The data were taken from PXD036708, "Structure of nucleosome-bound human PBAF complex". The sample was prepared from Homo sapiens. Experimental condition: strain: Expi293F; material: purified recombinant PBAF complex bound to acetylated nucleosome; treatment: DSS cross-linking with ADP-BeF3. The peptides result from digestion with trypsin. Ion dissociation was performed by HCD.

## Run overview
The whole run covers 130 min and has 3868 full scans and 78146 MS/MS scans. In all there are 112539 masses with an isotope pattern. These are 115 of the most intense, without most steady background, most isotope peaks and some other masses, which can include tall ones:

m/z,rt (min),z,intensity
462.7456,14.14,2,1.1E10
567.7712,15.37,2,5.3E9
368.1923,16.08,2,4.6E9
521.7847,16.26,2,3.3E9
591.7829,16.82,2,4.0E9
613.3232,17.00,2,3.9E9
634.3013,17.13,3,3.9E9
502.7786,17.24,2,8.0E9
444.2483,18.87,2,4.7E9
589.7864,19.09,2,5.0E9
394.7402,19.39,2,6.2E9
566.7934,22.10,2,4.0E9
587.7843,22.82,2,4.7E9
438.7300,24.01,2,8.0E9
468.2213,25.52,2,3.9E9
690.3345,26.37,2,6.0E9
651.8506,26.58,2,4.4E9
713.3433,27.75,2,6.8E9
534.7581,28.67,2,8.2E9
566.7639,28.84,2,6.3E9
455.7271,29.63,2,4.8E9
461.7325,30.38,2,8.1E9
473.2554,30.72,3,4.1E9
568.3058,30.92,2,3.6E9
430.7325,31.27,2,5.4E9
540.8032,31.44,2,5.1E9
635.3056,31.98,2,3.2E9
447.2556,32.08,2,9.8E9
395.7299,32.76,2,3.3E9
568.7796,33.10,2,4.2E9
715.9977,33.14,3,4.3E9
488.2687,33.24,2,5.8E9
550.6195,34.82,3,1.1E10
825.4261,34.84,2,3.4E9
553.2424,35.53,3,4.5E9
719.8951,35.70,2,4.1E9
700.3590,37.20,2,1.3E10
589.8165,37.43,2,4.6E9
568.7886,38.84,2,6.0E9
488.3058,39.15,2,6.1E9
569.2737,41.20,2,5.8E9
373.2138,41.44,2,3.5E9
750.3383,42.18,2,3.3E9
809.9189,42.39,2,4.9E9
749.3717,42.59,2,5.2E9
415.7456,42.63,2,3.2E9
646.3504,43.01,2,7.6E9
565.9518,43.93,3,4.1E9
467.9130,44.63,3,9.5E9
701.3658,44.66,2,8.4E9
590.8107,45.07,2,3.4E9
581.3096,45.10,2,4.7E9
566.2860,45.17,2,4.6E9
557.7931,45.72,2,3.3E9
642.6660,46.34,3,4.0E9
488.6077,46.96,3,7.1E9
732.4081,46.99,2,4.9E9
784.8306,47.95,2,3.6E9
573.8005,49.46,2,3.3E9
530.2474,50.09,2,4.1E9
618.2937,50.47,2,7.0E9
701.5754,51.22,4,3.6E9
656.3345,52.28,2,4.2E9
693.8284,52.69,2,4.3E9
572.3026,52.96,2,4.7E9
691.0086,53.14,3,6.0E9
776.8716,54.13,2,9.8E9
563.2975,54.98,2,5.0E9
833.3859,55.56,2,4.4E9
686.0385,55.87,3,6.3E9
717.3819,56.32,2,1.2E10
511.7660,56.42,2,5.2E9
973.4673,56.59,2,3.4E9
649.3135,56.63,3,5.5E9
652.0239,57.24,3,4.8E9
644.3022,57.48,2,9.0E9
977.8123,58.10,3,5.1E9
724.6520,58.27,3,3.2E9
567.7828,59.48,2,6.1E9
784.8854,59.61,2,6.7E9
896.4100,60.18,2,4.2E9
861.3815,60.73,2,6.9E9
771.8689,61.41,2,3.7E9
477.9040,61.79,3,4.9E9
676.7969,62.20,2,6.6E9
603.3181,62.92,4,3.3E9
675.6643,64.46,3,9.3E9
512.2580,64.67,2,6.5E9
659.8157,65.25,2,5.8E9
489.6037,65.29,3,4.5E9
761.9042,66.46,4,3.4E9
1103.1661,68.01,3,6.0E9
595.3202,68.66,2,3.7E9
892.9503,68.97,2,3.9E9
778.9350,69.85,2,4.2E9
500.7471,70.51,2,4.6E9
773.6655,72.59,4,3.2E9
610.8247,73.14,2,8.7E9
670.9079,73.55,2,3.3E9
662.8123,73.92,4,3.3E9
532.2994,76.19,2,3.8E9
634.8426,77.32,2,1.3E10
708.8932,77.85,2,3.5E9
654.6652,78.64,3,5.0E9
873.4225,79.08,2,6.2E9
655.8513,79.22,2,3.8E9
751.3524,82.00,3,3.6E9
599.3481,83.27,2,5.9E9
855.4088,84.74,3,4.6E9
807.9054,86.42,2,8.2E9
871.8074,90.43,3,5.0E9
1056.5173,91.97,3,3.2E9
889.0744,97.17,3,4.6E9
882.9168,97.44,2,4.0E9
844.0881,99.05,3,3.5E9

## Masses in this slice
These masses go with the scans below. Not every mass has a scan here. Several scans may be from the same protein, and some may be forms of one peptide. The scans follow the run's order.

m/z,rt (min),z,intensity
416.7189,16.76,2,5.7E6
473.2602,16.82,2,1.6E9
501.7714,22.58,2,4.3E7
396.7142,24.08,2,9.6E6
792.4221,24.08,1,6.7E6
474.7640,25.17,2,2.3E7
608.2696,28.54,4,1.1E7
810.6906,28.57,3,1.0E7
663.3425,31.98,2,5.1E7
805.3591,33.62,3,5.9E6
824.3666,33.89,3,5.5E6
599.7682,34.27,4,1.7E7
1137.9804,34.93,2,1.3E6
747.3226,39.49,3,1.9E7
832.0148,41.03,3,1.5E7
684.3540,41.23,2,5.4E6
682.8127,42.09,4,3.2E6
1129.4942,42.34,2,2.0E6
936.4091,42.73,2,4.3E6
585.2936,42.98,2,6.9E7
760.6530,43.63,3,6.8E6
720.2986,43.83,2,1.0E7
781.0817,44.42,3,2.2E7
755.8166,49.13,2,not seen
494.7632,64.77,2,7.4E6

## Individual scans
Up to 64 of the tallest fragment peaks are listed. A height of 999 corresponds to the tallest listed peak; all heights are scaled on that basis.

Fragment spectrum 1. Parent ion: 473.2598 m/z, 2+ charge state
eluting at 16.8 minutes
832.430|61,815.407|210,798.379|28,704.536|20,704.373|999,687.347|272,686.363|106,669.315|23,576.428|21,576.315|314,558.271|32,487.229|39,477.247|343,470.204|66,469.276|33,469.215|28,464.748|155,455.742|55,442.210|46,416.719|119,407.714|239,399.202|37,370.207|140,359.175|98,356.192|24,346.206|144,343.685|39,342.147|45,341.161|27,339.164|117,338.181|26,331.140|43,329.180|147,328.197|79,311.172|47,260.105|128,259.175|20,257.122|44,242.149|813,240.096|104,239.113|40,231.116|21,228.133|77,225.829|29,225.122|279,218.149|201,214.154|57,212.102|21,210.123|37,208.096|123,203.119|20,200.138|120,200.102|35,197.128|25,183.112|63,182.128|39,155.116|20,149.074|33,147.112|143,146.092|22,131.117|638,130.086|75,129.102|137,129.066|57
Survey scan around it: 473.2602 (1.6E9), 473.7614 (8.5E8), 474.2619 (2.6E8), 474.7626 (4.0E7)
Ion assignments: {"129.102": "y1-H2O", "130.086": "y1-NH3", "147.112": "y1", "200.102": "int(QA)", "200.138": "y2-H2O", "203.119": "int(VM-CO)", "214.154": "a2", "218.149": "y2", "225.122": "b2-NH3", "228.133": "int(QV)", "231.116": "int(VM)", "242.149": "b2", "257.122": "int(QQ)", "260.105": "int(MQ)", "328.197": "y3-H2O", "329.180": "y3-NH3", "331.140": "int(MQA)", "346.206": "y3", "356.192": "int(QQV)", "359.175": "int(QVM)", "370.207": "b3", "416.719": "y7++", "464.748": "precursor-NH3++", "469.276": "b4", "477.247": "y4", "487.229": "int(QQVM)", "576.315": "y5", "687.347": "y6-NH3", "704.373": "y6", "815.407": "y7-NH3", "832.430": "y7"}
Putative peptide: LQQVMQAK 0.99

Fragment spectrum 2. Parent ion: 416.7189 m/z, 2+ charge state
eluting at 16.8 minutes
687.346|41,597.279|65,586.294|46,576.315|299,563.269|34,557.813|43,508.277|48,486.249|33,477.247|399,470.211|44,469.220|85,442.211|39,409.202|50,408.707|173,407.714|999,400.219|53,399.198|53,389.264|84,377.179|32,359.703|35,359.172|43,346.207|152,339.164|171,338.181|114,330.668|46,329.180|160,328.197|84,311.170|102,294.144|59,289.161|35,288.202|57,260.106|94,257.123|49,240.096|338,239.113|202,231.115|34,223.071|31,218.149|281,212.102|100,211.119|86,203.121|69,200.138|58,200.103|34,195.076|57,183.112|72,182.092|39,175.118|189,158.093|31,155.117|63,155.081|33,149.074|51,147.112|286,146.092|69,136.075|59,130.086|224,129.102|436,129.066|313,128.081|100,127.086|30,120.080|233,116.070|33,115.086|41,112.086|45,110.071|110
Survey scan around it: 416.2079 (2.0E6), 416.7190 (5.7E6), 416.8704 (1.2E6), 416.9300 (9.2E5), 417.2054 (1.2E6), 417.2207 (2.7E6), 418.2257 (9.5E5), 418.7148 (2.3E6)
Relative to scan 1, the neutral mass is about 113.08 Da lighter. The peaks in common include that scan's y1, y2, y3, y4 and y5. Shifted by that mass: scan 1's b3 to 257.123 (b2 here).
Ion assignments: {"129.102": "y1-H2O", "130.086": "y1-NH3", "147.112": "y1", "200.103": "int(QA)", "200.138": "y2-H2O", "203.121": "int(VM-CO)", "218.149": "y2", "231.115": "int(VM)", "239.113": "b2-H2O", "240.096": "b2-NH3", "257.123": "b2", "260.106": "int(MQ)", "328.197": "a3", "329.180": "y3-NH3", "338.181": "b3-H2O", "339.164": "b3-NH3", "346.207": "y3", "359.172": "int(QVM)", "407.714": "precursor-H2O++", "469.220": "b4-H2O", "477.247": "y4", "576.315": "y5", "597.279": "b5-H2O", "687.346": "y6-NH3"}
Putative peptide: QQVMQAK 0.99

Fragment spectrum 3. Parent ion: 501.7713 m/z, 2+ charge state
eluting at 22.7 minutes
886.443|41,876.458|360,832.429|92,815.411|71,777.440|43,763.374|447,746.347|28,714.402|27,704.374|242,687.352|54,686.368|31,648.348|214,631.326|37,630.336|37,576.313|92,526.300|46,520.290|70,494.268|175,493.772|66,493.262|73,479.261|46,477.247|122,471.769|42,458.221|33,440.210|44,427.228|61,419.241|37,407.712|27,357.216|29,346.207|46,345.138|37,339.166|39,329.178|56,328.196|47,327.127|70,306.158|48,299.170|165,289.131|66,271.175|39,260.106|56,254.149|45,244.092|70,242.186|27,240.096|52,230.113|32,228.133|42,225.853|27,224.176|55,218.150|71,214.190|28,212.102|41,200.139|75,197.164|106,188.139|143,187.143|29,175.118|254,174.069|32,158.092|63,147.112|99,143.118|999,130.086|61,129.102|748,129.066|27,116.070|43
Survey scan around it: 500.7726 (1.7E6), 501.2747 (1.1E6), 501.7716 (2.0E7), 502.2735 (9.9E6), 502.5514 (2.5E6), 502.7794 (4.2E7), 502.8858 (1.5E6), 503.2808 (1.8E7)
Against scan 1, this peptide measures about 57.02 Da heavier. Recurring here: that scan's y1, y2, y3, y4, y5, y6 and y7. Moved by the same mass: scan 1's b2 to 299.170, b3 to 427.228, b4 to 526.300.
Ion assignments: {"129.102": "y1-H2O", "130.086": "y1-NH3", "143.118": "a1", "147.112": "y1", "200.139": "y2-H2O", "218.150": "y2", "271.175": "a2", "299.170": "b2", "328.196": "y3-H2O", "329.178": "y3-NH3", "346.207": "y3", "427.228": "b3", "477.247": "y4", "493.262": "precursor-NH3++", "526.300": "b4", "576.313": "y5", "687.352": "y6-NH3", "704.374": "y6", "815.411": "y7-NH3", "832.429": "y7"}
Putative peptide: (cam)-LQQVMQAK 0.90

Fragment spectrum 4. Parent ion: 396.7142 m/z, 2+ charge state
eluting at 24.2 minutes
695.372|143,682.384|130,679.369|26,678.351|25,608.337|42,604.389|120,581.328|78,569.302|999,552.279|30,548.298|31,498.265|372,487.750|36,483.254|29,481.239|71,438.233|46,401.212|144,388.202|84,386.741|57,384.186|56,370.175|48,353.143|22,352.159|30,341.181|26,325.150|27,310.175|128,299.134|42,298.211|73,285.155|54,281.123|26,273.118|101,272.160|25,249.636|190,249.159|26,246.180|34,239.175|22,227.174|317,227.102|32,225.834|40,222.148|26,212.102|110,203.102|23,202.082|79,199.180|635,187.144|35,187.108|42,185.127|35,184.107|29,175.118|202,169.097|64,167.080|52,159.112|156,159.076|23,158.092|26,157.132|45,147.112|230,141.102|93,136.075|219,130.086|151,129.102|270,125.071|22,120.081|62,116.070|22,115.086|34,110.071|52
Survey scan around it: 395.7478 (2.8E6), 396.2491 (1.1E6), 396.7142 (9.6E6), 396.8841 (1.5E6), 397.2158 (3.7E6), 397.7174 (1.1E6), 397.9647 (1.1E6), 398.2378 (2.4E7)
Ion assignments: {"129.102": "y1-H2O", "130.086": "y1-NH3", "136.075": "imm(Y)", "147.112": "y1", "184.107": "a2", "212.102": "b2", "272.160": "int(SAI)", "273.118": "int(NSA)", "281.123": "b3-H2O", "299.134": "b3", "310.175": "y2", "352.159": "b4-H2O", "353.143": "b4-NH3", "370.175": "b4", "388.202": "precursor-NH3++", "483.254": "b5", "581.328": "y5", "678.351": "y6-NH3", "695.372": "y6"}
Putative peptide: PNSAIYK 0.99

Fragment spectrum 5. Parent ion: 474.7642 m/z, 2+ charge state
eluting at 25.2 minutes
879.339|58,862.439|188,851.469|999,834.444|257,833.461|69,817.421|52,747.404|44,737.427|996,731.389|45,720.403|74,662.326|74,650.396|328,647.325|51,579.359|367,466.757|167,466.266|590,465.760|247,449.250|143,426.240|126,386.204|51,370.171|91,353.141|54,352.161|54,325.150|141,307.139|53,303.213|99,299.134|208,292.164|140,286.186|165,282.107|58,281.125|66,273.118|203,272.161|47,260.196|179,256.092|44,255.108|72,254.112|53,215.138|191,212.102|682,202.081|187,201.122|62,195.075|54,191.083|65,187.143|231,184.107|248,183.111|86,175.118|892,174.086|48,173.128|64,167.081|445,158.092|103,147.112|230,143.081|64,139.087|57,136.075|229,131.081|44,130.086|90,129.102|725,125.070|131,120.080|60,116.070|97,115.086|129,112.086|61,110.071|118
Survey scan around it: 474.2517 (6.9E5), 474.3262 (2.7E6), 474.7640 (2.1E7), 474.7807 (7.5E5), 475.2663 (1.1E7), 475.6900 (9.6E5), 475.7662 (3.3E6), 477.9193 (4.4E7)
Relative to scan 4, the neutral mass is about 156.10 Da heavier. The peaks in common include that scan's b2, b3 and b4. Moved by the same mass: scan 4's y1 to 303.213 (y2 here), y5 to 737.427 (y6 here), y6 to 851.469 (y7 here).
Ion assignments: {"112.086": "imm(R-NH3)", "136.075": "imm(Y)", "158.092": "y1-NH3", "174.086": "int(NS-CO)", "175.118": "y1", "184.107": "a2", "195.075": "b2-NH3", "202.081": "int(NS)", "212.102": "b2", "255.108": "int(NSA-H2O)", "272.161": "int(SAI)", "273.118": "int(NSA)", "281.125": "b3-H2O", "282.107": "b3-NH3", "286.186": "y2-NH3", "292.164": "int(YK)", "299.134": "b3", "303.213": "y2", "352.161": "b4-H2O", "353.141": "b4-NH3", "370.171": "b4", "386.204": "int(NSAI)", "426.240": "y7++", "449.250": "y3-NH3", "465.760": "precursor-H2O++", "579.359": "y4", "650.396": "y5", "720.403": "y6-NH3", "737.427": "y6", "833.461": "y7-H2O", "834.444": "y7-NH3", "851.469": "y7"}
Putative peptide: PNSAIYKR 0.99

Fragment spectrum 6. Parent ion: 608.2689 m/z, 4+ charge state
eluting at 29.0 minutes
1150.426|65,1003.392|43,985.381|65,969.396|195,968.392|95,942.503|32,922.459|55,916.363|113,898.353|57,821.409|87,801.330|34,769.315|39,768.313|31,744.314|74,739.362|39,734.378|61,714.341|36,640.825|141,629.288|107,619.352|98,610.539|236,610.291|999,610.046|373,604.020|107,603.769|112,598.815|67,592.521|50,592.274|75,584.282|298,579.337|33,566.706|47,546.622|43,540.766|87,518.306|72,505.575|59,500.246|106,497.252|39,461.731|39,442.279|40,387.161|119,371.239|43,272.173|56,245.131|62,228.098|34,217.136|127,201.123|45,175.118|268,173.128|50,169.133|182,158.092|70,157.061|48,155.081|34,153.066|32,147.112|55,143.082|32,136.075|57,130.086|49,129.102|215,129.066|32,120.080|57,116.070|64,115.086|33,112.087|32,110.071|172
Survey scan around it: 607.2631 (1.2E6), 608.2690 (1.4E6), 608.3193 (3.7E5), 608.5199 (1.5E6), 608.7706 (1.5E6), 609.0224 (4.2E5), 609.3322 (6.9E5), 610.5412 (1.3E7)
Ion assignments: {"112.087": "imm(R-NH3)", "158.092": "y1-NH3", "175.118": "y1", "387.161": "b3", "461.731": "y9++", "497.252": "y10++", "500.246": "b4", "505.575": "y15+++", "518.306": "y5", "540.766": "y11++", "584.282": "y12++", "592.274": "precursor-CH4SO++++", "592.521": "precursor-CH4SO++++ iso1", "603.769": "precursor-H2O++++", "604.020": "precursor-NH3++++", "619.352": "y6", "629.288": "b5", "640.825": "y13++", "714.341": "y14++", "734.378": "y7", "744.314": "b6", "801.330": "b7", "821.409": "y8", "898.353": "b8-H2O", "916.363": "b8", "922.459": "y9", "1003.392": "b9", "1150.426": "b10"}
Putative peptide: RDDIEDGDSM(ox)ISSATSDTGSAKR 0.99

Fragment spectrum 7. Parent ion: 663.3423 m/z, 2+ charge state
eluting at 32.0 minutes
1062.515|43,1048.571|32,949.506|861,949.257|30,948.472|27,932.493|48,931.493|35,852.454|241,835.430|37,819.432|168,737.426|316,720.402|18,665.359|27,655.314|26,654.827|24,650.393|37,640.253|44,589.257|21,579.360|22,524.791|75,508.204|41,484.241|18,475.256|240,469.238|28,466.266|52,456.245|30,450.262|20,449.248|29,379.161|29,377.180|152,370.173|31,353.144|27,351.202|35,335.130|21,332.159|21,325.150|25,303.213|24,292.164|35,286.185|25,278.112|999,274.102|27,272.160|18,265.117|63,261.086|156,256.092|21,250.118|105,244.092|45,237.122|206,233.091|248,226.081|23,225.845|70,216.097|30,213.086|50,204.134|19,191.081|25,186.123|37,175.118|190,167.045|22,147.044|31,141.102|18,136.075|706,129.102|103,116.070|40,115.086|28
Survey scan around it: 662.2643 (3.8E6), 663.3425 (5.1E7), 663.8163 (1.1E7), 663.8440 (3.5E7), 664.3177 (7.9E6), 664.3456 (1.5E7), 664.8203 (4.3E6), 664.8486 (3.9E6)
Relative to scan 5, the neutral mass is about 377.16 Da heavier. Recurring here: that scan's y1, y2, y4, y5 and y6. Moved by the same mass: that scan's b2 to 589.257 (b5 here).
Ion assignments: {"136.075": "imm(Y)", "175.118": "y1", "213.086": "int(PN(deam))", "250.118": "a2", "256.092": "int(N(deam)SA-H2O)", "261.086": "b2-NH3", "272.160": "int(SAI)", "274.102": "int(N(deam)SA)", "278.112": "b2", "286.185": "y2-NH3", "292.164": "int(YK)", "303.213": "y2", "377.180": "b3", "449.248": "y3-NH3", "475.256": "y8++", "484.241": "int(PN(deam)SAI)", "524.791": "y9++", "579.360": "y4", "589.257": "b5", "650.393": "y5", "654.827": "precursor-NH3++", "720.402": "y6-NH3", "737.426": "y6", "835.430": "y7-NH3", "852.454": "y7", "931.493": "y8-H2O", "949.506": "y8", "1048.571": "y9"}
Putative peptide: YNVPN(deam)SAIYKR 0.99

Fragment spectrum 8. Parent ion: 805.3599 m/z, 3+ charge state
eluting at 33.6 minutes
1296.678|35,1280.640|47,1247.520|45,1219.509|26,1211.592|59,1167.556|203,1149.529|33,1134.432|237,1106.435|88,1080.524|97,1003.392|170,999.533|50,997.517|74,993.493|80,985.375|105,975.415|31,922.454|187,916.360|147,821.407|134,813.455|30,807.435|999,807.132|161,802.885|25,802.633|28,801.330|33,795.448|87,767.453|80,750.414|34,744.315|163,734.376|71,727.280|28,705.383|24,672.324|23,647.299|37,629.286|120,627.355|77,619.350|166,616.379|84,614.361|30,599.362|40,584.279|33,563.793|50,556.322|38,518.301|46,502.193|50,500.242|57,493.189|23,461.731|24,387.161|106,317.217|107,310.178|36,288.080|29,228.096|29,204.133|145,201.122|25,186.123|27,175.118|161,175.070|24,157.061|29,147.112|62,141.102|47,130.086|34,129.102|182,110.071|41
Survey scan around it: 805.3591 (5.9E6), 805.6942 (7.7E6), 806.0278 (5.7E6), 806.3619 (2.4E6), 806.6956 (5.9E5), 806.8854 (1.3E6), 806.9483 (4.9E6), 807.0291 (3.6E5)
Against scan 6, the neutral mass is about 15.99 Da lighter. Shared peaks include scan 6's y1, y5, y6, y7, y8, y9, y9++ and y12++. Shifted by that mass: scan 6's b10 to 1134.432.
Ion assignments: {"157.061": "int(SS-H2O)", "175.070": "int(SS)", "175.118": "y1", "201.122": "int(IS)", "288.080": "int(DGD)", "310.178": "y6++", "387.161": "b3", "461.731": "y9++", "500.242": "b4", "518.301": "y5", "584.279": "y12++", "619.350": "y6", "629.286": "b5", "727.280": "b6-NH3", "734.376": "y7", "744.315": "b6", "801.330": "b7", "821.407": "y8", "916.360": "b8", "922.454": "y9", "985.375": "b9-H2O", "993.493": "y10", "1003.392": "b9", "1080.524": "y11", "1106.435": "a10", "1134.432": "b10", "1167.556": "y12", "1247.520": "b11", "1280.640": "y13"}
Putative peptide: RDDIEDGDSMISSATSDTGSAKR 0.99

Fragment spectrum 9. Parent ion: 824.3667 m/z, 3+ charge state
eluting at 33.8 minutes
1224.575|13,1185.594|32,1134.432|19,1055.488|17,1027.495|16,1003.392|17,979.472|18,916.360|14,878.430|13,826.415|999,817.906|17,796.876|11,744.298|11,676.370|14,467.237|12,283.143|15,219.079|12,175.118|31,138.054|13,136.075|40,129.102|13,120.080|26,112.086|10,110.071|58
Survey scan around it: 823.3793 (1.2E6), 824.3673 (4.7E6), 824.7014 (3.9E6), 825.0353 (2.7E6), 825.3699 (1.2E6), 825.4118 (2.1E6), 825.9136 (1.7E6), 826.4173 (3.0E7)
Ion assignments: {"112.086": "imm(R-NH3)", "175.118": "y1", "676.370": "y6", "878.430": "y8", "916.360": "b8", "979.472": "y9", "1003.392": "b9", "1134.432": "b10", "1224.575": "y12"}
Putative peptide: RDDIEDGDSMISSATSDTGSAK(cam)R 0.35 / something unlisted 0.65

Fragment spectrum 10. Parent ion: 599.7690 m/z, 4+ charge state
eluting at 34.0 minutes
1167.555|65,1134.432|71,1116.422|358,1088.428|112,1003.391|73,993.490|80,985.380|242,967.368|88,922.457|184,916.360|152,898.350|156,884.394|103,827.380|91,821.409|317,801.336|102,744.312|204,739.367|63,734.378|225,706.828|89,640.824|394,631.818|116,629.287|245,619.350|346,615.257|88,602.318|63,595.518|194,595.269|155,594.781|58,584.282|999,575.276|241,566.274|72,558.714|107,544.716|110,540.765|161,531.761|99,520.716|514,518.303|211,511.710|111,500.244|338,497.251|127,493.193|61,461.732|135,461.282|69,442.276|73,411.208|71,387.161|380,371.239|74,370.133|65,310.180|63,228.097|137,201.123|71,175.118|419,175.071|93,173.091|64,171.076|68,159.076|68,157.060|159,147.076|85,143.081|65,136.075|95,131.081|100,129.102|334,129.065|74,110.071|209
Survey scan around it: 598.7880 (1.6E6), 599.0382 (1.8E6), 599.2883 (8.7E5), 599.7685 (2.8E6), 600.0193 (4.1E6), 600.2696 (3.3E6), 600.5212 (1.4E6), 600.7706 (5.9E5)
Ion assignments: {"131.081": "int(SA-CO)", "147.076": "int(SS-CO)", "157.060": "int(SS-H2O)", "159.076": "int(SA)", "173.091": "int(AT)", "175.071": "int(SS)", "175.118": "y1", "201.123": "int(IS)", "310.180": "y6++", "370.133": "b3-NH3", "387.161": "b3", "411.208": "y8++", "461.282": "y4", "461.732": "y9++", "493.193": "b9++", "497.251": "y10++", "500.244": "b4", "518.303": "y5", "531.761": "y11-H2O++", "540.765": "y11++", "558.714": "b10++", "575.276": "y12-H2O++", "584.282": "y12++", "595.269": "precursor-H2O++++", "595.518": "precursor-NH3++++", "602.318": "y6-NH3", "615.257": "b11++", "619.350": "y6", "629.287": "b5", "631.818": "y13-H2O++", "640.824": "y13++", "734.378": "y7", "744.312": "b6", "801.336": "b7", "821.409": "y8", "884.394": "y18++", "898.350": "b8", "922.457": "y9", "967.368": "b9-H2O", "985.380": "b9", "993.490": "y10", "1003.391": "b20-NH3++", "1088.428": "a10", "1116.422": "b10", "1167.555": "y12"}
Putative peptide: RDDIEDGD(-h2o)SMISSATSDTGSAKR 0.45 / RDDIEDGDS(-h2o)MISSATSDTGSAKR 0.40

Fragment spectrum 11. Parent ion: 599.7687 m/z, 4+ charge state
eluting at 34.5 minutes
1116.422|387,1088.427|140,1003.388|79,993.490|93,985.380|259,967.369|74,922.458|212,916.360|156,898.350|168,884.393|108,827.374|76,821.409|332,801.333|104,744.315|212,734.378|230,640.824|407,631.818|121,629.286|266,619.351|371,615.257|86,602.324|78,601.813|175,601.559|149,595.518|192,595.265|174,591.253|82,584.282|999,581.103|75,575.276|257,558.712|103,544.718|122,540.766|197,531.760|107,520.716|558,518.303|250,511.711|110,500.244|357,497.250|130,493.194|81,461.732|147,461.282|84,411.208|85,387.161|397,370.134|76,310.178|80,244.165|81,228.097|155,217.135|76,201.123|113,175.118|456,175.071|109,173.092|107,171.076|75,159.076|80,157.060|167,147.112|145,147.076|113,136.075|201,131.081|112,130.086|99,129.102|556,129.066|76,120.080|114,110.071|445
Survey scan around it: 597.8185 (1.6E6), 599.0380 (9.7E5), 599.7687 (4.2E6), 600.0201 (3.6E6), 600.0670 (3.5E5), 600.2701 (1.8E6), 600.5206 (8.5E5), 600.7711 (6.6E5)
Ion assignments: {"131.081": "int(SA-CO)", "147.076": "int(SS-CO)", "157.060": "int(SS-H2O)", "159.076": "int(SA)", "173.092": "int(AT)", "175.071": "int(SS)", "175.118": "y1", "201.123": "int(IS)", "310.178": "y6++", "370.134": "b3-NH3", "387.161": "b3", "411.208": "y8++", "461.282": "y4", "461.732": "y9++", "493.194": "b9++", "497.250": "y10++", "500.244": "b4", "518.303": "y5", "531.760": "y11-H2O++", "540.766": "y11++", "558.712": "b10++", "575.276": "y12-H2O++", "584.282": "y12++", "595.265": "precursor-H2O++++", "595.518": "precursor-NH3++++", "602.324": "y6-NH3", "615.257": "b11++", "619.351": "y6", "629.286": "b5", "631.818": "y13-H2O++", "640.824": "y13++", "734.378": "y7", "744.315": "b6", "801.333": "b7", "821.409": "y8", "884.393": "y18++", "898.350": "b8", "922.458": "y9", "967.369": "b9-H2O", "985.380": "b9", "993.490": "y10", "1003.388": "b20-NH3++", "1088.427": "a10", "1116.422": "b10"}
Putative peptide: RDDIEDGD(-h2o)SMISSATSDTGSAKR 0.45 / RDDIEDGDS(-h2o)MISSATSDTGSAKR 0.40

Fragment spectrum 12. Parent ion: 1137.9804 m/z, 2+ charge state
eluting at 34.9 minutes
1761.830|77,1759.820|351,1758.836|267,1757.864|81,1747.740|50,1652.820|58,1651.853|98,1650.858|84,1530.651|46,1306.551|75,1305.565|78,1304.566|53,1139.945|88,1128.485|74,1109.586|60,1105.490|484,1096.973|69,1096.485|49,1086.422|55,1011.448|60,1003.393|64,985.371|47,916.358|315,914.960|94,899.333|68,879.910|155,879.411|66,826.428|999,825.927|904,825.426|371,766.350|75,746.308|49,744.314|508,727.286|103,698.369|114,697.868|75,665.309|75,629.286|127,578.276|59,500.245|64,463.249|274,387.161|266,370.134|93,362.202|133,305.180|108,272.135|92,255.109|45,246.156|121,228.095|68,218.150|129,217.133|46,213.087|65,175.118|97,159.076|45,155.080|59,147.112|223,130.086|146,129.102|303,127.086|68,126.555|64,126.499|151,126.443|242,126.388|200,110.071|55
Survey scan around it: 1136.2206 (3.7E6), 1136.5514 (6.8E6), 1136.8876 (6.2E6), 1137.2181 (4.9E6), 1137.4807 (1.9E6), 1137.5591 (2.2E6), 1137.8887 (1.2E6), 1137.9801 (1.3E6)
Ion assignments: {"129.102": "y1-H2O", "130.086": "y1-NH3", "147.112": "y1", "218.150": "y2", "255.109": "b2-NH3", "272.135": "b2", "305.180": "y3", "362.202": "y4", "370.134": "b3-NH3", "387.161": "b3", "463.249": "y5", "500.245": "b4", "578.276": "y6", "629.286": "b5", "665.309": "y7", "727.286": "b6-NH3", "744.314": "b6", "766.350": "y8", "899.333": "b8-NH3", "916.358": "b8", "985.371": "b9-H2O", "1003.393": "b9", "1011.448": "y11", "1086.422": "b10-CH4SO", "1105.490": "precursor-CH4SO++", "1128.485": "precursor-H2O++", "1530.651": "y16"}
Putative peptide: RDDIEDGDSM(ox)ISSATSDTGSAK selected as M+1 0.99

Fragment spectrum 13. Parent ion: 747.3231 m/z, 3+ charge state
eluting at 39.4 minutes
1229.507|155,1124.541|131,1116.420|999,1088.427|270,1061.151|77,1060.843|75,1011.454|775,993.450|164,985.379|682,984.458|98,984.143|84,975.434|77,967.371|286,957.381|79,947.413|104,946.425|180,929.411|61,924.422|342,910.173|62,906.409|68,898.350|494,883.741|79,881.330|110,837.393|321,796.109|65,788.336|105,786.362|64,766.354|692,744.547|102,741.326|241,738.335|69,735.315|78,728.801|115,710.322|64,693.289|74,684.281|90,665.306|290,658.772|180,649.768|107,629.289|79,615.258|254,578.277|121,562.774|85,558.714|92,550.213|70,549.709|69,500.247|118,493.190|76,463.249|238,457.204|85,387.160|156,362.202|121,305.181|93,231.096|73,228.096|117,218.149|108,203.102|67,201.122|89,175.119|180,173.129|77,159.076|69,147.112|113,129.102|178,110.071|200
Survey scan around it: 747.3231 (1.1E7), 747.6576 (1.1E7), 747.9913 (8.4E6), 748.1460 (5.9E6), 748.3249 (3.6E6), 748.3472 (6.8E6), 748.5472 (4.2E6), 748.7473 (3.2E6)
Ion assignments: {"129.102": "y1-H2O", "147.112": "y1", "159.076": "int(SA)", "201.122": "y2-NH3", "218.149": "y2", "305.181": "y3", "362.202": "y4", "387.160": "b3", "463.249": "y5", "493.190": "b9++", "500.247": "b4", "549.709": "b10-H2O++", "550.213": "b10-H2O++ iso1", "558.714": "b10++", "562.774": "y12++", "578.277": "y6", "615.258": "b11++", "629.289": "b5", "649.768": "b12-H2O++", "658.772": "b12++", "665.306": "y7", "693.289": "b13-H2O++", "728.801": "b14-H2O++", "741.326": "precursor-H2O+++", "766.354": "y8", "788.336": "b15++", "837.393": "y9", "881.330": "b8-NH3", "898.350": "b8", "906.409": "y10-H2O", "924.422": "y10", "957.381": "a9", "967.371": "b9-H2O", "985.379": "b9", "993.450": "y11-H2O", "1011.454": "y11", "1088.427": "a10", "1116.420": "b10", "1124.541": "y12", "1229.507": "b11"}
Putative peptide: RDDIED(-h2o)GDSMISSATSDTGSAK 0.45 / RDDIEDGD(-h2o)SMISSATSDTGSAK 0.45 / something unlisted 0.10

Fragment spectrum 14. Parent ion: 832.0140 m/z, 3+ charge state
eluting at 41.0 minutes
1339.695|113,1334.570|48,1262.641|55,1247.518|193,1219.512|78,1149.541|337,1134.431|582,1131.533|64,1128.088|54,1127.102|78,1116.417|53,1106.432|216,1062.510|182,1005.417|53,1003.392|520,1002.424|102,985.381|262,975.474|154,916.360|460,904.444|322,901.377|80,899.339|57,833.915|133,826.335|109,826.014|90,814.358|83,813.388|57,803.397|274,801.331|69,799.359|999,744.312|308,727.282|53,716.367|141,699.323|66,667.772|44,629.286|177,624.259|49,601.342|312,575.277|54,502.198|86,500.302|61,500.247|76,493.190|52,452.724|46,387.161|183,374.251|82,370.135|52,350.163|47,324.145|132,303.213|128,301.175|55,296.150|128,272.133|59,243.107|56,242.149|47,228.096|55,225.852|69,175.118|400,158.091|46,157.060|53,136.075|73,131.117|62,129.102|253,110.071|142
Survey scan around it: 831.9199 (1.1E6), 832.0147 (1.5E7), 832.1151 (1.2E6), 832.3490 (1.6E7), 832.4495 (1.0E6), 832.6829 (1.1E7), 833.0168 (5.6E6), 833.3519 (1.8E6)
Against scan 8, this peptide measures about 79.96 Da heavier. The peaks in common include scan 8's b5, b6, b7, b8, b9, b10, b11 and y1. Shifted by that mass, divided by the ion's charge: that scan's y6 to 699.323, y6++ to 350.163, y8 to 901.377, y9 to 1002.424.
Ion assignments: {"158.091": "y1-NH3", "175.118": "y1", "272.133": "b2", "301.175": "y6-H3PO4++", "303.213": "y2", "350.163": "y6++", "370.135": "b3-NH3", "374.251": "y3", "387.161": "b3", "452.724": "y9-H3PO4++", "493.190": "b9-H2O++", "500.247": "b4", "500.302": "y5-H3PO4", "502.198": "b9++", "575.277": "y12-H3PO4++", "601.342": "y6-H3PO4", "624.259": "b11++", "629.286": "b5", "667.772": "b12++", "699.323": "y6", "716.367": "y7-H3PO4", "727.282": "b6-NH3", "744.312": "b6", "799.359": "precursor-H3PO4+++", "801.331": "b7", "803.397": "y8-H3PO4", "814.358": "y7", "826.014": "precursor-H2O+++", "826.335": "precursor-NH3+++", "899.339": "b8-NH3", "901.377": "y8", "904.444": "y9-H3PO4", "916.360": "b8", "975.474": "y10-H3PO4", "985.381": "b9-H2O", "1002.424": "y9", "1003.392": "b9", "1062.510": "y11-H3PO4", "1106.432": "a10", "1116.417": "b10-H2O", "1134.431": "b10", "1149.541": "y12-H3PO4", "1247.518": "b11", "1262.641": "y13-H3PO4", "1334.570": "b12"}
Putative peptide: RDDIEDGDSMISSATSDTGS(ph)AKR 0.80 / RDDIEDGDSMISSATSDT(ph)GSAKR 0.20

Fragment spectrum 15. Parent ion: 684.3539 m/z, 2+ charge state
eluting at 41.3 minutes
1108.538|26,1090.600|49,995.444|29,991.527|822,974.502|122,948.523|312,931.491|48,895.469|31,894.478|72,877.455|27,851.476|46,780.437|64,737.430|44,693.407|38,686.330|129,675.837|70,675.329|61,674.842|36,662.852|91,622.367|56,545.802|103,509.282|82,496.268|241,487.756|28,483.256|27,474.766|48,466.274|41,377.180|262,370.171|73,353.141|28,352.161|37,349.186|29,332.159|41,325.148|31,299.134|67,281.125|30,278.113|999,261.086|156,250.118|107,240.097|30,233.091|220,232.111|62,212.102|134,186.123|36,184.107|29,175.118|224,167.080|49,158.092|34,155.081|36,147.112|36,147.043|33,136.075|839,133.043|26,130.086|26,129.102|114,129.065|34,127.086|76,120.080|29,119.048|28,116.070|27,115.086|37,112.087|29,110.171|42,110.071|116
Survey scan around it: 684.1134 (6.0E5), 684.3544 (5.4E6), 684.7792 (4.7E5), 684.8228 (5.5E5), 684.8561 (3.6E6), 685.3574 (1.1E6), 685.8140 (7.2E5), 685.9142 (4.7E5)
Relative to scan 7, the neutral mass is about 42.02 Da heavier. Shared peaks include that scan's b2, b3 and y1. Moved by the same mass, divided by the ion's charge: scan 7's y7 to 894.478, y8 to 991.527, y8++ to 496.268, y9 to 1090.600, y9++ to 545.802.
Ion assignments: {"112.087": "imm(R-NH3)", "136.075": "imm(Y)", "158.092": "y1-NH3", "175.118": "y1", "184.107": "int(PN-CO)", "212.102": "int(PN)", "250.118": "a2", "261.086": "b2-NH3", "278.113": "b2", "281.125": "int(PNS-H2O)", "299.134": "int(PNS)", "349.186": "a3", "370.171": "int(PNSA)", "377.180": "b3", "483.256": "int(PNSAI)", "487.756": "y8-NH3++", "496.268": "y8++", "509.282": "y3", "545.802": "y9++", "622.367": "y4", "675.837": "precursor-NH3++", "693.407": "y5", "780.437": "y6", "877.455": "y7-NH3", "894.478": "y7", "974.502": "y8-NH3", "991.527": "y8", "1090.600": "y9"}
Putative peptide: YNVPNSAIYK(carb)R 0.85 / something unlisted 0.15

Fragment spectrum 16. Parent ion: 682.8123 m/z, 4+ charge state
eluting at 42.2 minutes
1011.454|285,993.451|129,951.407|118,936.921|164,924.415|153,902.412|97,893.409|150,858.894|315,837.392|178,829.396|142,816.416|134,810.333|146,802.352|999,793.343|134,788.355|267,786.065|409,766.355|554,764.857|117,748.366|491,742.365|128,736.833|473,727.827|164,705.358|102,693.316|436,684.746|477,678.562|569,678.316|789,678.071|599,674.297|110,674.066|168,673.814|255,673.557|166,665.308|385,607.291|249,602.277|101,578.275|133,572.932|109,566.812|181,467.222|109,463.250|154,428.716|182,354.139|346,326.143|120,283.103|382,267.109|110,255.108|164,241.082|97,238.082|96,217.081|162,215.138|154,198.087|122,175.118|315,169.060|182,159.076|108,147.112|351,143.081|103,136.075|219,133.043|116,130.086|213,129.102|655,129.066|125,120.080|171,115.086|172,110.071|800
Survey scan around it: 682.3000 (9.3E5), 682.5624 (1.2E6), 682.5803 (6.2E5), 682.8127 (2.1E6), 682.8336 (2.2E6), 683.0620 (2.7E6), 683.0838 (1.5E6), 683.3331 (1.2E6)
Ion assignments: {"129.102": "y1-H2O", "130.086": "y1-NH3", "147.112": "y1", "159.076": "int(SA)", "215.138": "a2", "217.081": "int(DT)", "428.716": "b7++", "463.250": "y5", "572.932": "b15+++", "578.275": "y6", "607.291": "b10++", "665.308": "y7", "693.316": "b12++", "727.827": "b13-H2O++", "736.833": "b13++", "766.355": "y8", "793.343": "b14-H2O++", "802.352": "b14++", "837.392": "y9", "858.894": "b15++", "893.409": "b16-H2O++", "902.412": "b16++", "924.415": "y10", "936.921": "b17-H2O++", "993.451": "y11-H2O", "1011.454": "y11"}
Putative peptide: ELARRDDIEDGDSMISSATSDTGSAK selected as M+1 0.99

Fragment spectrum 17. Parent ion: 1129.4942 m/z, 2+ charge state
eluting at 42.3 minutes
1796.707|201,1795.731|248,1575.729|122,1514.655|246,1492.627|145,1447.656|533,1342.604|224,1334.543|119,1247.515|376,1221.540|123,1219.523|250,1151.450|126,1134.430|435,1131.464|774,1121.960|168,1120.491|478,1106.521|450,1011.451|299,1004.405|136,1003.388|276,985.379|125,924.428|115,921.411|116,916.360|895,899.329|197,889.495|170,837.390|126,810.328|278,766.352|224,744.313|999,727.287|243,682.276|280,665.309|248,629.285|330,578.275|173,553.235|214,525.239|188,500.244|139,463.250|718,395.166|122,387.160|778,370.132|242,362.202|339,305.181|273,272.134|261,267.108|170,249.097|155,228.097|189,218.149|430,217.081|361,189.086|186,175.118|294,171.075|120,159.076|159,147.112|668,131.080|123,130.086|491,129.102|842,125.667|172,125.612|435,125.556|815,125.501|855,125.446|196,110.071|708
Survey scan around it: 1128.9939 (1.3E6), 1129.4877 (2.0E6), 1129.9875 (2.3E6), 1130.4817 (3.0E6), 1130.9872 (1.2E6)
Compared with scan 8, the neutral mass is about 156.08 Da lighter. Recurring here: that scan's b3, b4, b5, b6, b8, b9, b10 and b11. Moved by the same mass: that scan's y8 to 665.309 (y7 here), y9 to 766.352 (y8 here), y10 to 837.390 (y9 here), y11 to 924.428 (y10 here), y12 to 1011.451 (y11 here).
Ion assignments: {"129.102": "y1-H2O", "130.086": "y1-NH3", "131.080": "int(SA-CO)", "147.112": "y1", "159.076": "int(SA)", "171.075": "int(TS-H2O)", "189.086": "int(TS)", "217.081": "int(DT)", "218.149": "y2", "272.134": "b2", "305.181": "y3", "362.202": "y4", "370.132": "b3-NH3", "387.160": "b3", "463.250": "y5", "500.244": "b4", "578.275": "y6", "629.285": "b5", "665.309": "y7", "727.287": "b6-NH3", "744.313": "b6", "766.352": "y8", "837.390": "y9", "899.329": "b8-NH3", "916.360": "b8", "924.428": "y10", "985.379": "b9-H2O", "1003.388": "b9", "1011.451": "y11", "1106.521": "y12-H2O", "1134.430": "b10", "1219.523": "a11", "1247.515": "b11", "1334.543": "b12", "1342.604": "y14", "1492.627": "b14", "1514.655": "y16", "1795.731": "b17"}
Putative peptide: RDDIEDGDSMISSATSDTGSAK 0.90

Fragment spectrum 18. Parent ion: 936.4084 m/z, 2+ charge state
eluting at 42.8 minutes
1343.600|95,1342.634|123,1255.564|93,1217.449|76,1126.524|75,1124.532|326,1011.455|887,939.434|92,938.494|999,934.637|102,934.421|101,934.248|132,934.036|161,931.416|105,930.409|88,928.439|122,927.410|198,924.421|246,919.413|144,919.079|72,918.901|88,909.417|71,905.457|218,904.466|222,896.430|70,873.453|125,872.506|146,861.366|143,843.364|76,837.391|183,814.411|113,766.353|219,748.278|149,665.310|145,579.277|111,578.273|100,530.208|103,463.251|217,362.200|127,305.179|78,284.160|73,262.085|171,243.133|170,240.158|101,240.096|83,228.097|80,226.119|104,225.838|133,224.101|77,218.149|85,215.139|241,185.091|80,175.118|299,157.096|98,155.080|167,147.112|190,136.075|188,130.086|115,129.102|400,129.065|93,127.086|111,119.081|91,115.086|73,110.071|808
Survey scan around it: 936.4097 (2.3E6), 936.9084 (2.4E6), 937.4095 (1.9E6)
Against scan 17, the neutral mass is about 386.17 Da lighter. Shared peaks include scan 17's y5, y6, y7, y8, y9, y10, y11 and y14.
Ion assignments: {"129.102": "y1-H2O", "130.086": "y1-NH3", "147.112": "y1", "215.139": "a2", "218.149": "y2", "243.133": "b2", "305.179": "y3", "362.200": "y4", "463.251": "y5", "530.208": "b5", "578.273": "y6", "665.310": "y7", "748.278": "b7", "766.353": "y8", "837.391": "y9", "843.364": "b8-H2O", "861.366": "b8", "924.421": "y10", "927.410": "precursor-H2O++", "1011.455": "y11", "1124.532": "y12", "1255.564": "y13", "1342.634": "y14"}
Putative peptide: IEDGDSMISSATSDTGSAK 0.99

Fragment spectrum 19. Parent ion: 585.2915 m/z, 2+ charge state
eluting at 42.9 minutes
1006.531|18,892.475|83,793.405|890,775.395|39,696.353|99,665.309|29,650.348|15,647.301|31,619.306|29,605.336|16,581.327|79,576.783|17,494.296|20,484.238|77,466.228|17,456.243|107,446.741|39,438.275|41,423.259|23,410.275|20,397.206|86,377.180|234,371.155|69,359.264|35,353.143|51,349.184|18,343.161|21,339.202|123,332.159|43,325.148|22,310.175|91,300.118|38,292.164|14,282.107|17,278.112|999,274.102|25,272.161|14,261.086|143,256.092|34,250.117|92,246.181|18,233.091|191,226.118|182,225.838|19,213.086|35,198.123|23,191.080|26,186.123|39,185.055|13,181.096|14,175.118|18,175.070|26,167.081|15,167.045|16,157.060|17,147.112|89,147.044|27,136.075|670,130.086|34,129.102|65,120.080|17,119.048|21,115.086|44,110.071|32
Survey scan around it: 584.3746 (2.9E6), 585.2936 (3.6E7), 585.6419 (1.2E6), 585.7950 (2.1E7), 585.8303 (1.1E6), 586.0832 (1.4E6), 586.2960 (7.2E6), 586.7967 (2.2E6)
Relative to scan 7, the neutral mass is about 156.10 Da lighter. Shared peaks include scan 7's b2 and b3. Shifted by that mass: that scan's y2 to 147.112 (y1 here), y4 to 423.259 (y3 here), y5 to 494.296 (y4 here), y6 to 581.327 (y5 here), y7 to 696.353 (y6 here).
Ion assignments: {"129.102": "y1-H2O", "130.086": "y1-NH3", "136.075": "imm(Y)", "147.112": "y1", "213.086": "int(PN(deam))", "250.117": "a2", "256.092": "int(N(deam)SA-H2O)", "261.086": "b2-NH3", "272.161": "int(SAI)", "274.102": "int(N(deam)SA)", "278.112": "b2", "282.107": "int(PN(deam)S-H2O)", "292.164": "y2-H2O", "300.118": "int(PN(deam)S)", "310.175": "y2", "349.184": "a3", "371.155": "int(PN(deam)SA)", "377.180": "b3", "397.206": "y7++", "423.259": "y3", "446.741": "y8++", "484.238": "int(PN(deam)SAI)", "494.296": "y4", "576.783": "precursor-NH3++", "581.327": "y5", "647.301": "int(PN(deam)SAIY)", "696.353": "y6", "775.395": "y7-H2O", "793.405": "y7", "892.475": "y8"}
Putative peptide: YNVPN(deam)SAIYK 0.99

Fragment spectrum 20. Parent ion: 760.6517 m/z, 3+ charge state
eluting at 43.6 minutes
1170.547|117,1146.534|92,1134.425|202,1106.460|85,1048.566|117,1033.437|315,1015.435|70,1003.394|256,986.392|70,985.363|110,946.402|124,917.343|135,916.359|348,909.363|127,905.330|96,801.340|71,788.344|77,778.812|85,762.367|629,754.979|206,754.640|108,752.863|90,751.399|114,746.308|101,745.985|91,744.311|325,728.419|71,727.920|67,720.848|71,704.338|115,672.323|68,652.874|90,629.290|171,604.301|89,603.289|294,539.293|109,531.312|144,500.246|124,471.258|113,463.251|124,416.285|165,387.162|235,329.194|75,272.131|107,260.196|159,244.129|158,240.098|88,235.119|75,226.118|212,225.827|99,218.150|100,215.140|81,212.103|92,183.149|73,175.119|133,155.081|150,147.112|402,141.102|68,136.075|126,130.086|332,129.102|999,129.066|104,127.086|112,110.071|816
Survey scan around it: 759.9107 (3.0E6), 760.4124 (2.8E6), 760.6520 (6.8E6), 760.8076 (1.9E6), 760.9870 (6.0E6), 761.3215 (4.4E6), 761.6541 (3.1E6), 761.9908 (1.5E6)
Against scan 17, this peptide measures about 21.96 Da heavier. Recurring here: that scan's b5, b6, b8, b9, b10, y1, y2 and y5. Shifted by that mass: that scan's y10 to 946.402.
Ion assignments: {"129.102": "y1-H2O", "130.086": "y1-NH3", "147.112": "y1", "218.150": "y2", "272.131": "b2", "387.162": "b3", "463.251": "y5", "500.246": "b4", "629.290": "b5", "744.311": "b6", "754.640": "precursor-H2O+++", "754.979": "precursor-NH3+++", "788.344": "y8", "801.340": "b7", "909.363": "b17++", "916.359": "b8", "946.402": "y10", "1003.394": "b9", "1015.435": "y11-H2O", "1033.437": "y11", "1134.425": "b10", "1146.534": "y12"}
Putative peptide: RDDIEDGDSMISSATSDTGSAK with a sodium ion in place of a proton (+21.982 Da); the site is not settled 0.90

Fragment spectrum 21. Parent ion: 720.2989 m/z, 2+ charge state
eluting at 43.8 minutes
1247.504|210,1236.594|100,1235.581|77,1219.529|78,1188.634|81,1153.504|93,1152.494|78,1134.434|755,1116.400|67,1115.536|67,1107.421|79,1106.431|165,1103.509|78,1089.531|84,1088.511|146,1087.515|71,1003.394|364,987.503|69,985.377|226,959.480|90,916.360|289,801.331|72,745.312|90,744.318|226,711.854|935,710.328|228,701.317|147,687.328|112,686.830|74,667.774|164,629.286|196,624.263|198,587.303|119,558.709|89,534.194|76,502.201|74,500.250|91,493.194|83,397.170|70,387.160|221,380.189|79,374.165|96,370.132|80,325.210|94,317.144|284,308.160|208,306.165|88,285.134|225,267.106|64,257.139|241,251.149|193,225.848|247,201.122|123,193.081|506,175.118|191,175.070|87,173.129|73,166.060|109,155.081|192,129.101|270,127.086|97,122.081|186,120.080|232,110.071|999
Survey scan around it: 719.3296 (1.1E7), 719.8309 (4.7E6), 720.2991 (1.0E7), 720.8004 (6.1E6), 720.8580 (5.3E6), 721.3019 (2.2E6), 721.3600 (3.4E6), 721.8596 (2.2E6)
Compared with scan 17, the neutral mass is about 818.39 Da lighter. Recurring here: scan 17's b3, b4, b5, b6, b8, b9, b10 and b11.
Ion assignments: {"175.070": "y2-H2O", "193.081": "y2", "306.165": "y3", "370.132": "b3-NH3", "387.160": "b3", "493.194": "b9-H2O++", "500.250": "b4", "502.201": "b9++", "558.709": "b10-H2O++", "624.263": "b11++", "629.286": "b5", "667.774": "b12++", "744.318": "b6", "801.331": "b7", "916.360": "b8", "985.377": "b9-H2O", "1003.394": "b9", "1106.431": "a10", "1134.434": "b10", "1219.529": "a11", "1247.504": "b11"}
Putative peptide: RDDIEDGDSMISS 0.99

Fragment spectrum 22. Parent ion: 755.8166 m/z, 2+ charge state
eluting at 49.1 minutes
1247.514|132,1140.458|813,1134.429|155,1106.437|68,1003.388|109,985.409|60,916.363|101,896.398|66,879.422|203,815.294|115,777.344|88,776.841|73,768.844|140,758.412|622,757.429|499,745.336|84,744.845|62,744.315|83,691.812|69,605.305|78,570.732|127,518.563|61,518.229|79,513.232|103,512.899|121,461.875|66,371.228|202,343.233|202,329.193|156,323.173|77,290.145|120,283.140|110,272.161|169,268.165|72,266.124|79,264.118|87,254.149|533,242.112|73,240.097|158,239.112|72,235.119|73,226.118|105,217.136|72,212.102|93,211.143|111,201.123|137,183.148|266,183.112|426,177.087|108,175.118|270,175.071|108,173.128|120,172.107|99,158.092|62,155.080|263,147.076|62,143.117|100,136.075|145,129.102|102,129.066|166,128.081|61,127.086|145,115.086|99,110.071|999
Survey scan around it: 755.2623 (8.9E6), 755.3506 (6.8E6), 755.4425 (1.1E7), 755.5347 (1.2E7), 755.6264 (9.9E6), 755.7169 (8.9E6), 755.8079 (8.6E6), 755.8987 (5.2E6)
Against scan 21, the neutral mass is about 71.04 Da heavier. The peaks in common include that scan's b6, b8, b9, b10 and b11. Shifted by that mass: that scan's y2 to 264.118 (y3 here).
Ion assignments: {"177.087": "y2", "264.118": "y3", "744.315": "b6", "916.363": "b8", "1003.388": "b9", "1106.437": "a10", "1134.429": "b10", "1247.514": "b11"}
Putative peptide: RDDIEDGDSMISSA 0.85 / something unlisted 0.15

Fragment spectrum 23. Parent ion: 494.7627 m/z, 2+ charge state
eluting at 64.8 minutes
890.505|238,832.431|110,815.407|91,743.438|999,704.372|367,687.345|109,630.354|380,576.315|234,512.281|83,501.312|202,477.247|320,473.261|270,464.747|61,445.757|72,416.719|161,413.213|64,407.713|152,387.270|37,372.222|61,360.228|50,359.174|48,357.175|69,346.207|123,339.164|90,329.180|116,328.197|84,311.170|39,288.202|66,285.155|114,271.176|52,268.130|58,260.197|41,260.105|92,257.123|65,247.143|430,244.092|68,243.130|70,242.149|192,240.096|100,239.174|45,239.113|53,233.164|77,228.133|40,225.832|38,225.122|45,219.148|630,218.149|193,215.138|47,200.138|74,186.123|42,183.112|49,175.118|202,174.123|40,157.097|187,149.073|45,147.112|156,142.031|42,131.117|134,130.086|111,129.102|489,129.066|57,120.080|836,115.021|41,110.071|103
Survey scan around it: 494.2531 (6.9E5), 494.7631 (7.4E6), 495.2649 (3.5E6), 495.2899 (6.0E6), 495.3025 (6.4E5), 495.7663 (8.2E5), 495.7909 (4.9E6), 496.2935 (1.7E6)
Compared with scan 3, this peptide measures about 14.02 Da lighter. The peaks in common include scan 3's y1, y2, y3, y4, y5, y6 and y7. Shifted by that mass: scan 3's b2 to 285.155, b3 to 413.213, b4 to 512.281.
Ion assignments: {"129.102": "a1", "130.086": "y1-NH3", "147.112": "y1", "157.097": "b1", "200.138": "y2-H2O", "218.149": "y2", "268.130": "b2-NH3", "285.155": "b2", "328.197": "y3-H2O", "329.180": "y3-NH3", "346.207": "y3", "359.174": "int(QVM)", "413.213": "b3", "416.719": "y7++", "477.247": "y4", "512.281": "b4", "576.315": "y5", "687.345": "y6-NH3", "704.372": "y6", "815.407": "y7-NH3", "832.431": "y7"}
Putative peptide: (carb)-LQQVMQAK 0.90

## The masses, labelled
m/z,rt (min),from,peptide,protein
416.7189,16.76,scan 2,QQVMQAK,PBRM1
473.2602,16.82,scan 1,LQQVMQAK,PBRM1
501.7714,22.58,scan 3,(cam)-LQQVMQAK,PBRM1
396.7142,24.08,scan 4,PNSAIYK,PBRM1
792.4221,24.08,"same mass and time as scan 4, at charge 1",PNSAIYK,PBRM1
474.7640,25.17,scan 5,PNSAIYKR,PBRM1
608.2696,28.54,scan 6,RDDIEDGDSM(ox)ISSATSDTGSAKR,PBRM1
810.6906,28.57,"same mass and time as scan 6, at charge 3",RDDIEDGDSM(ox)ISSATSDTGSAKR,PBRM1
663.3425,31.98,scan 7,YNVPN(deam)SAIYKR,PBRM1
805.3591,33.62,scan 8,RDDIEDGDSMISSATSDTGSAKR,PBRM1
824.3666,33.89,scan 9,RDDIEDGDSMISSATSDTGSAK(cam)R (only a guess),"PBRM1, if the peptide is right"
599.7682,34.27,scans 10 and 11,RDDIEDGD(-h2o)SMISSATSDTGSAKR (site uncertain),PBRM1
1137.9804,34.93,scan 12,RDDIEDGDSM(ox)ISSATSDTGSAK selected as M+1,PBRM1
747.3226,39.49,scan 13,RDDIED(-h2o)GDSMISSATSDTGSAK (site uncertain),PBRM1
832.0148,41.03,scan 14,RDDIEDGDSMISSATSDTGS(ph)AKR (site uncertain),PBRM1
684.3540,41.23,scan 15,YNVPNSAIYK(carb)R,PBRM1
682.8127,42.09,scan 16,ELARRDDIEDGDSMISSATSDTGSAK selected as M+1,PBRM1
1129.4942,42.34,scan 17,RDDIEDGDSMISSATSDTGSAK,PBRM1
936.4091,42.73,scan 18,IEDGDSMISSATSDTGSAK,PBRM1
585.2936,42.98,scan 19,YNVPN(deam)SAIYK,PBRM1
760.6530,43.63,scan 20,RDDIEDGDSMISSATSDTGSAK + a sodium ion in place of a proton (+21.982 Da) (site open),PBRM1
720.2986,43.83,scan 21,RDDIEDGDSMISS,PBRM1
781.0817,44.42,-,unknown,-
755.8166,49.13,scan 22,RDDIEDGDSMISSA,PBRM1
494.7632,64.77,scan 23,(carb)-LQQVMQAK,PBRM1

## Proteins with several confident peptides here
- Scans 1, 2, 3, 4, 5, 6, 7, 8, 10, 11, 12, 13, 14, 15, 16, 17, 18, 19, 20, 21, 22 and 23: 12 peptides of Protein polybromo-1 (PBRM1, Q86U86). These scans cover residues 462-472, 476-483 and 486-512 of its 1689 residues. Scan 9 may belong here too.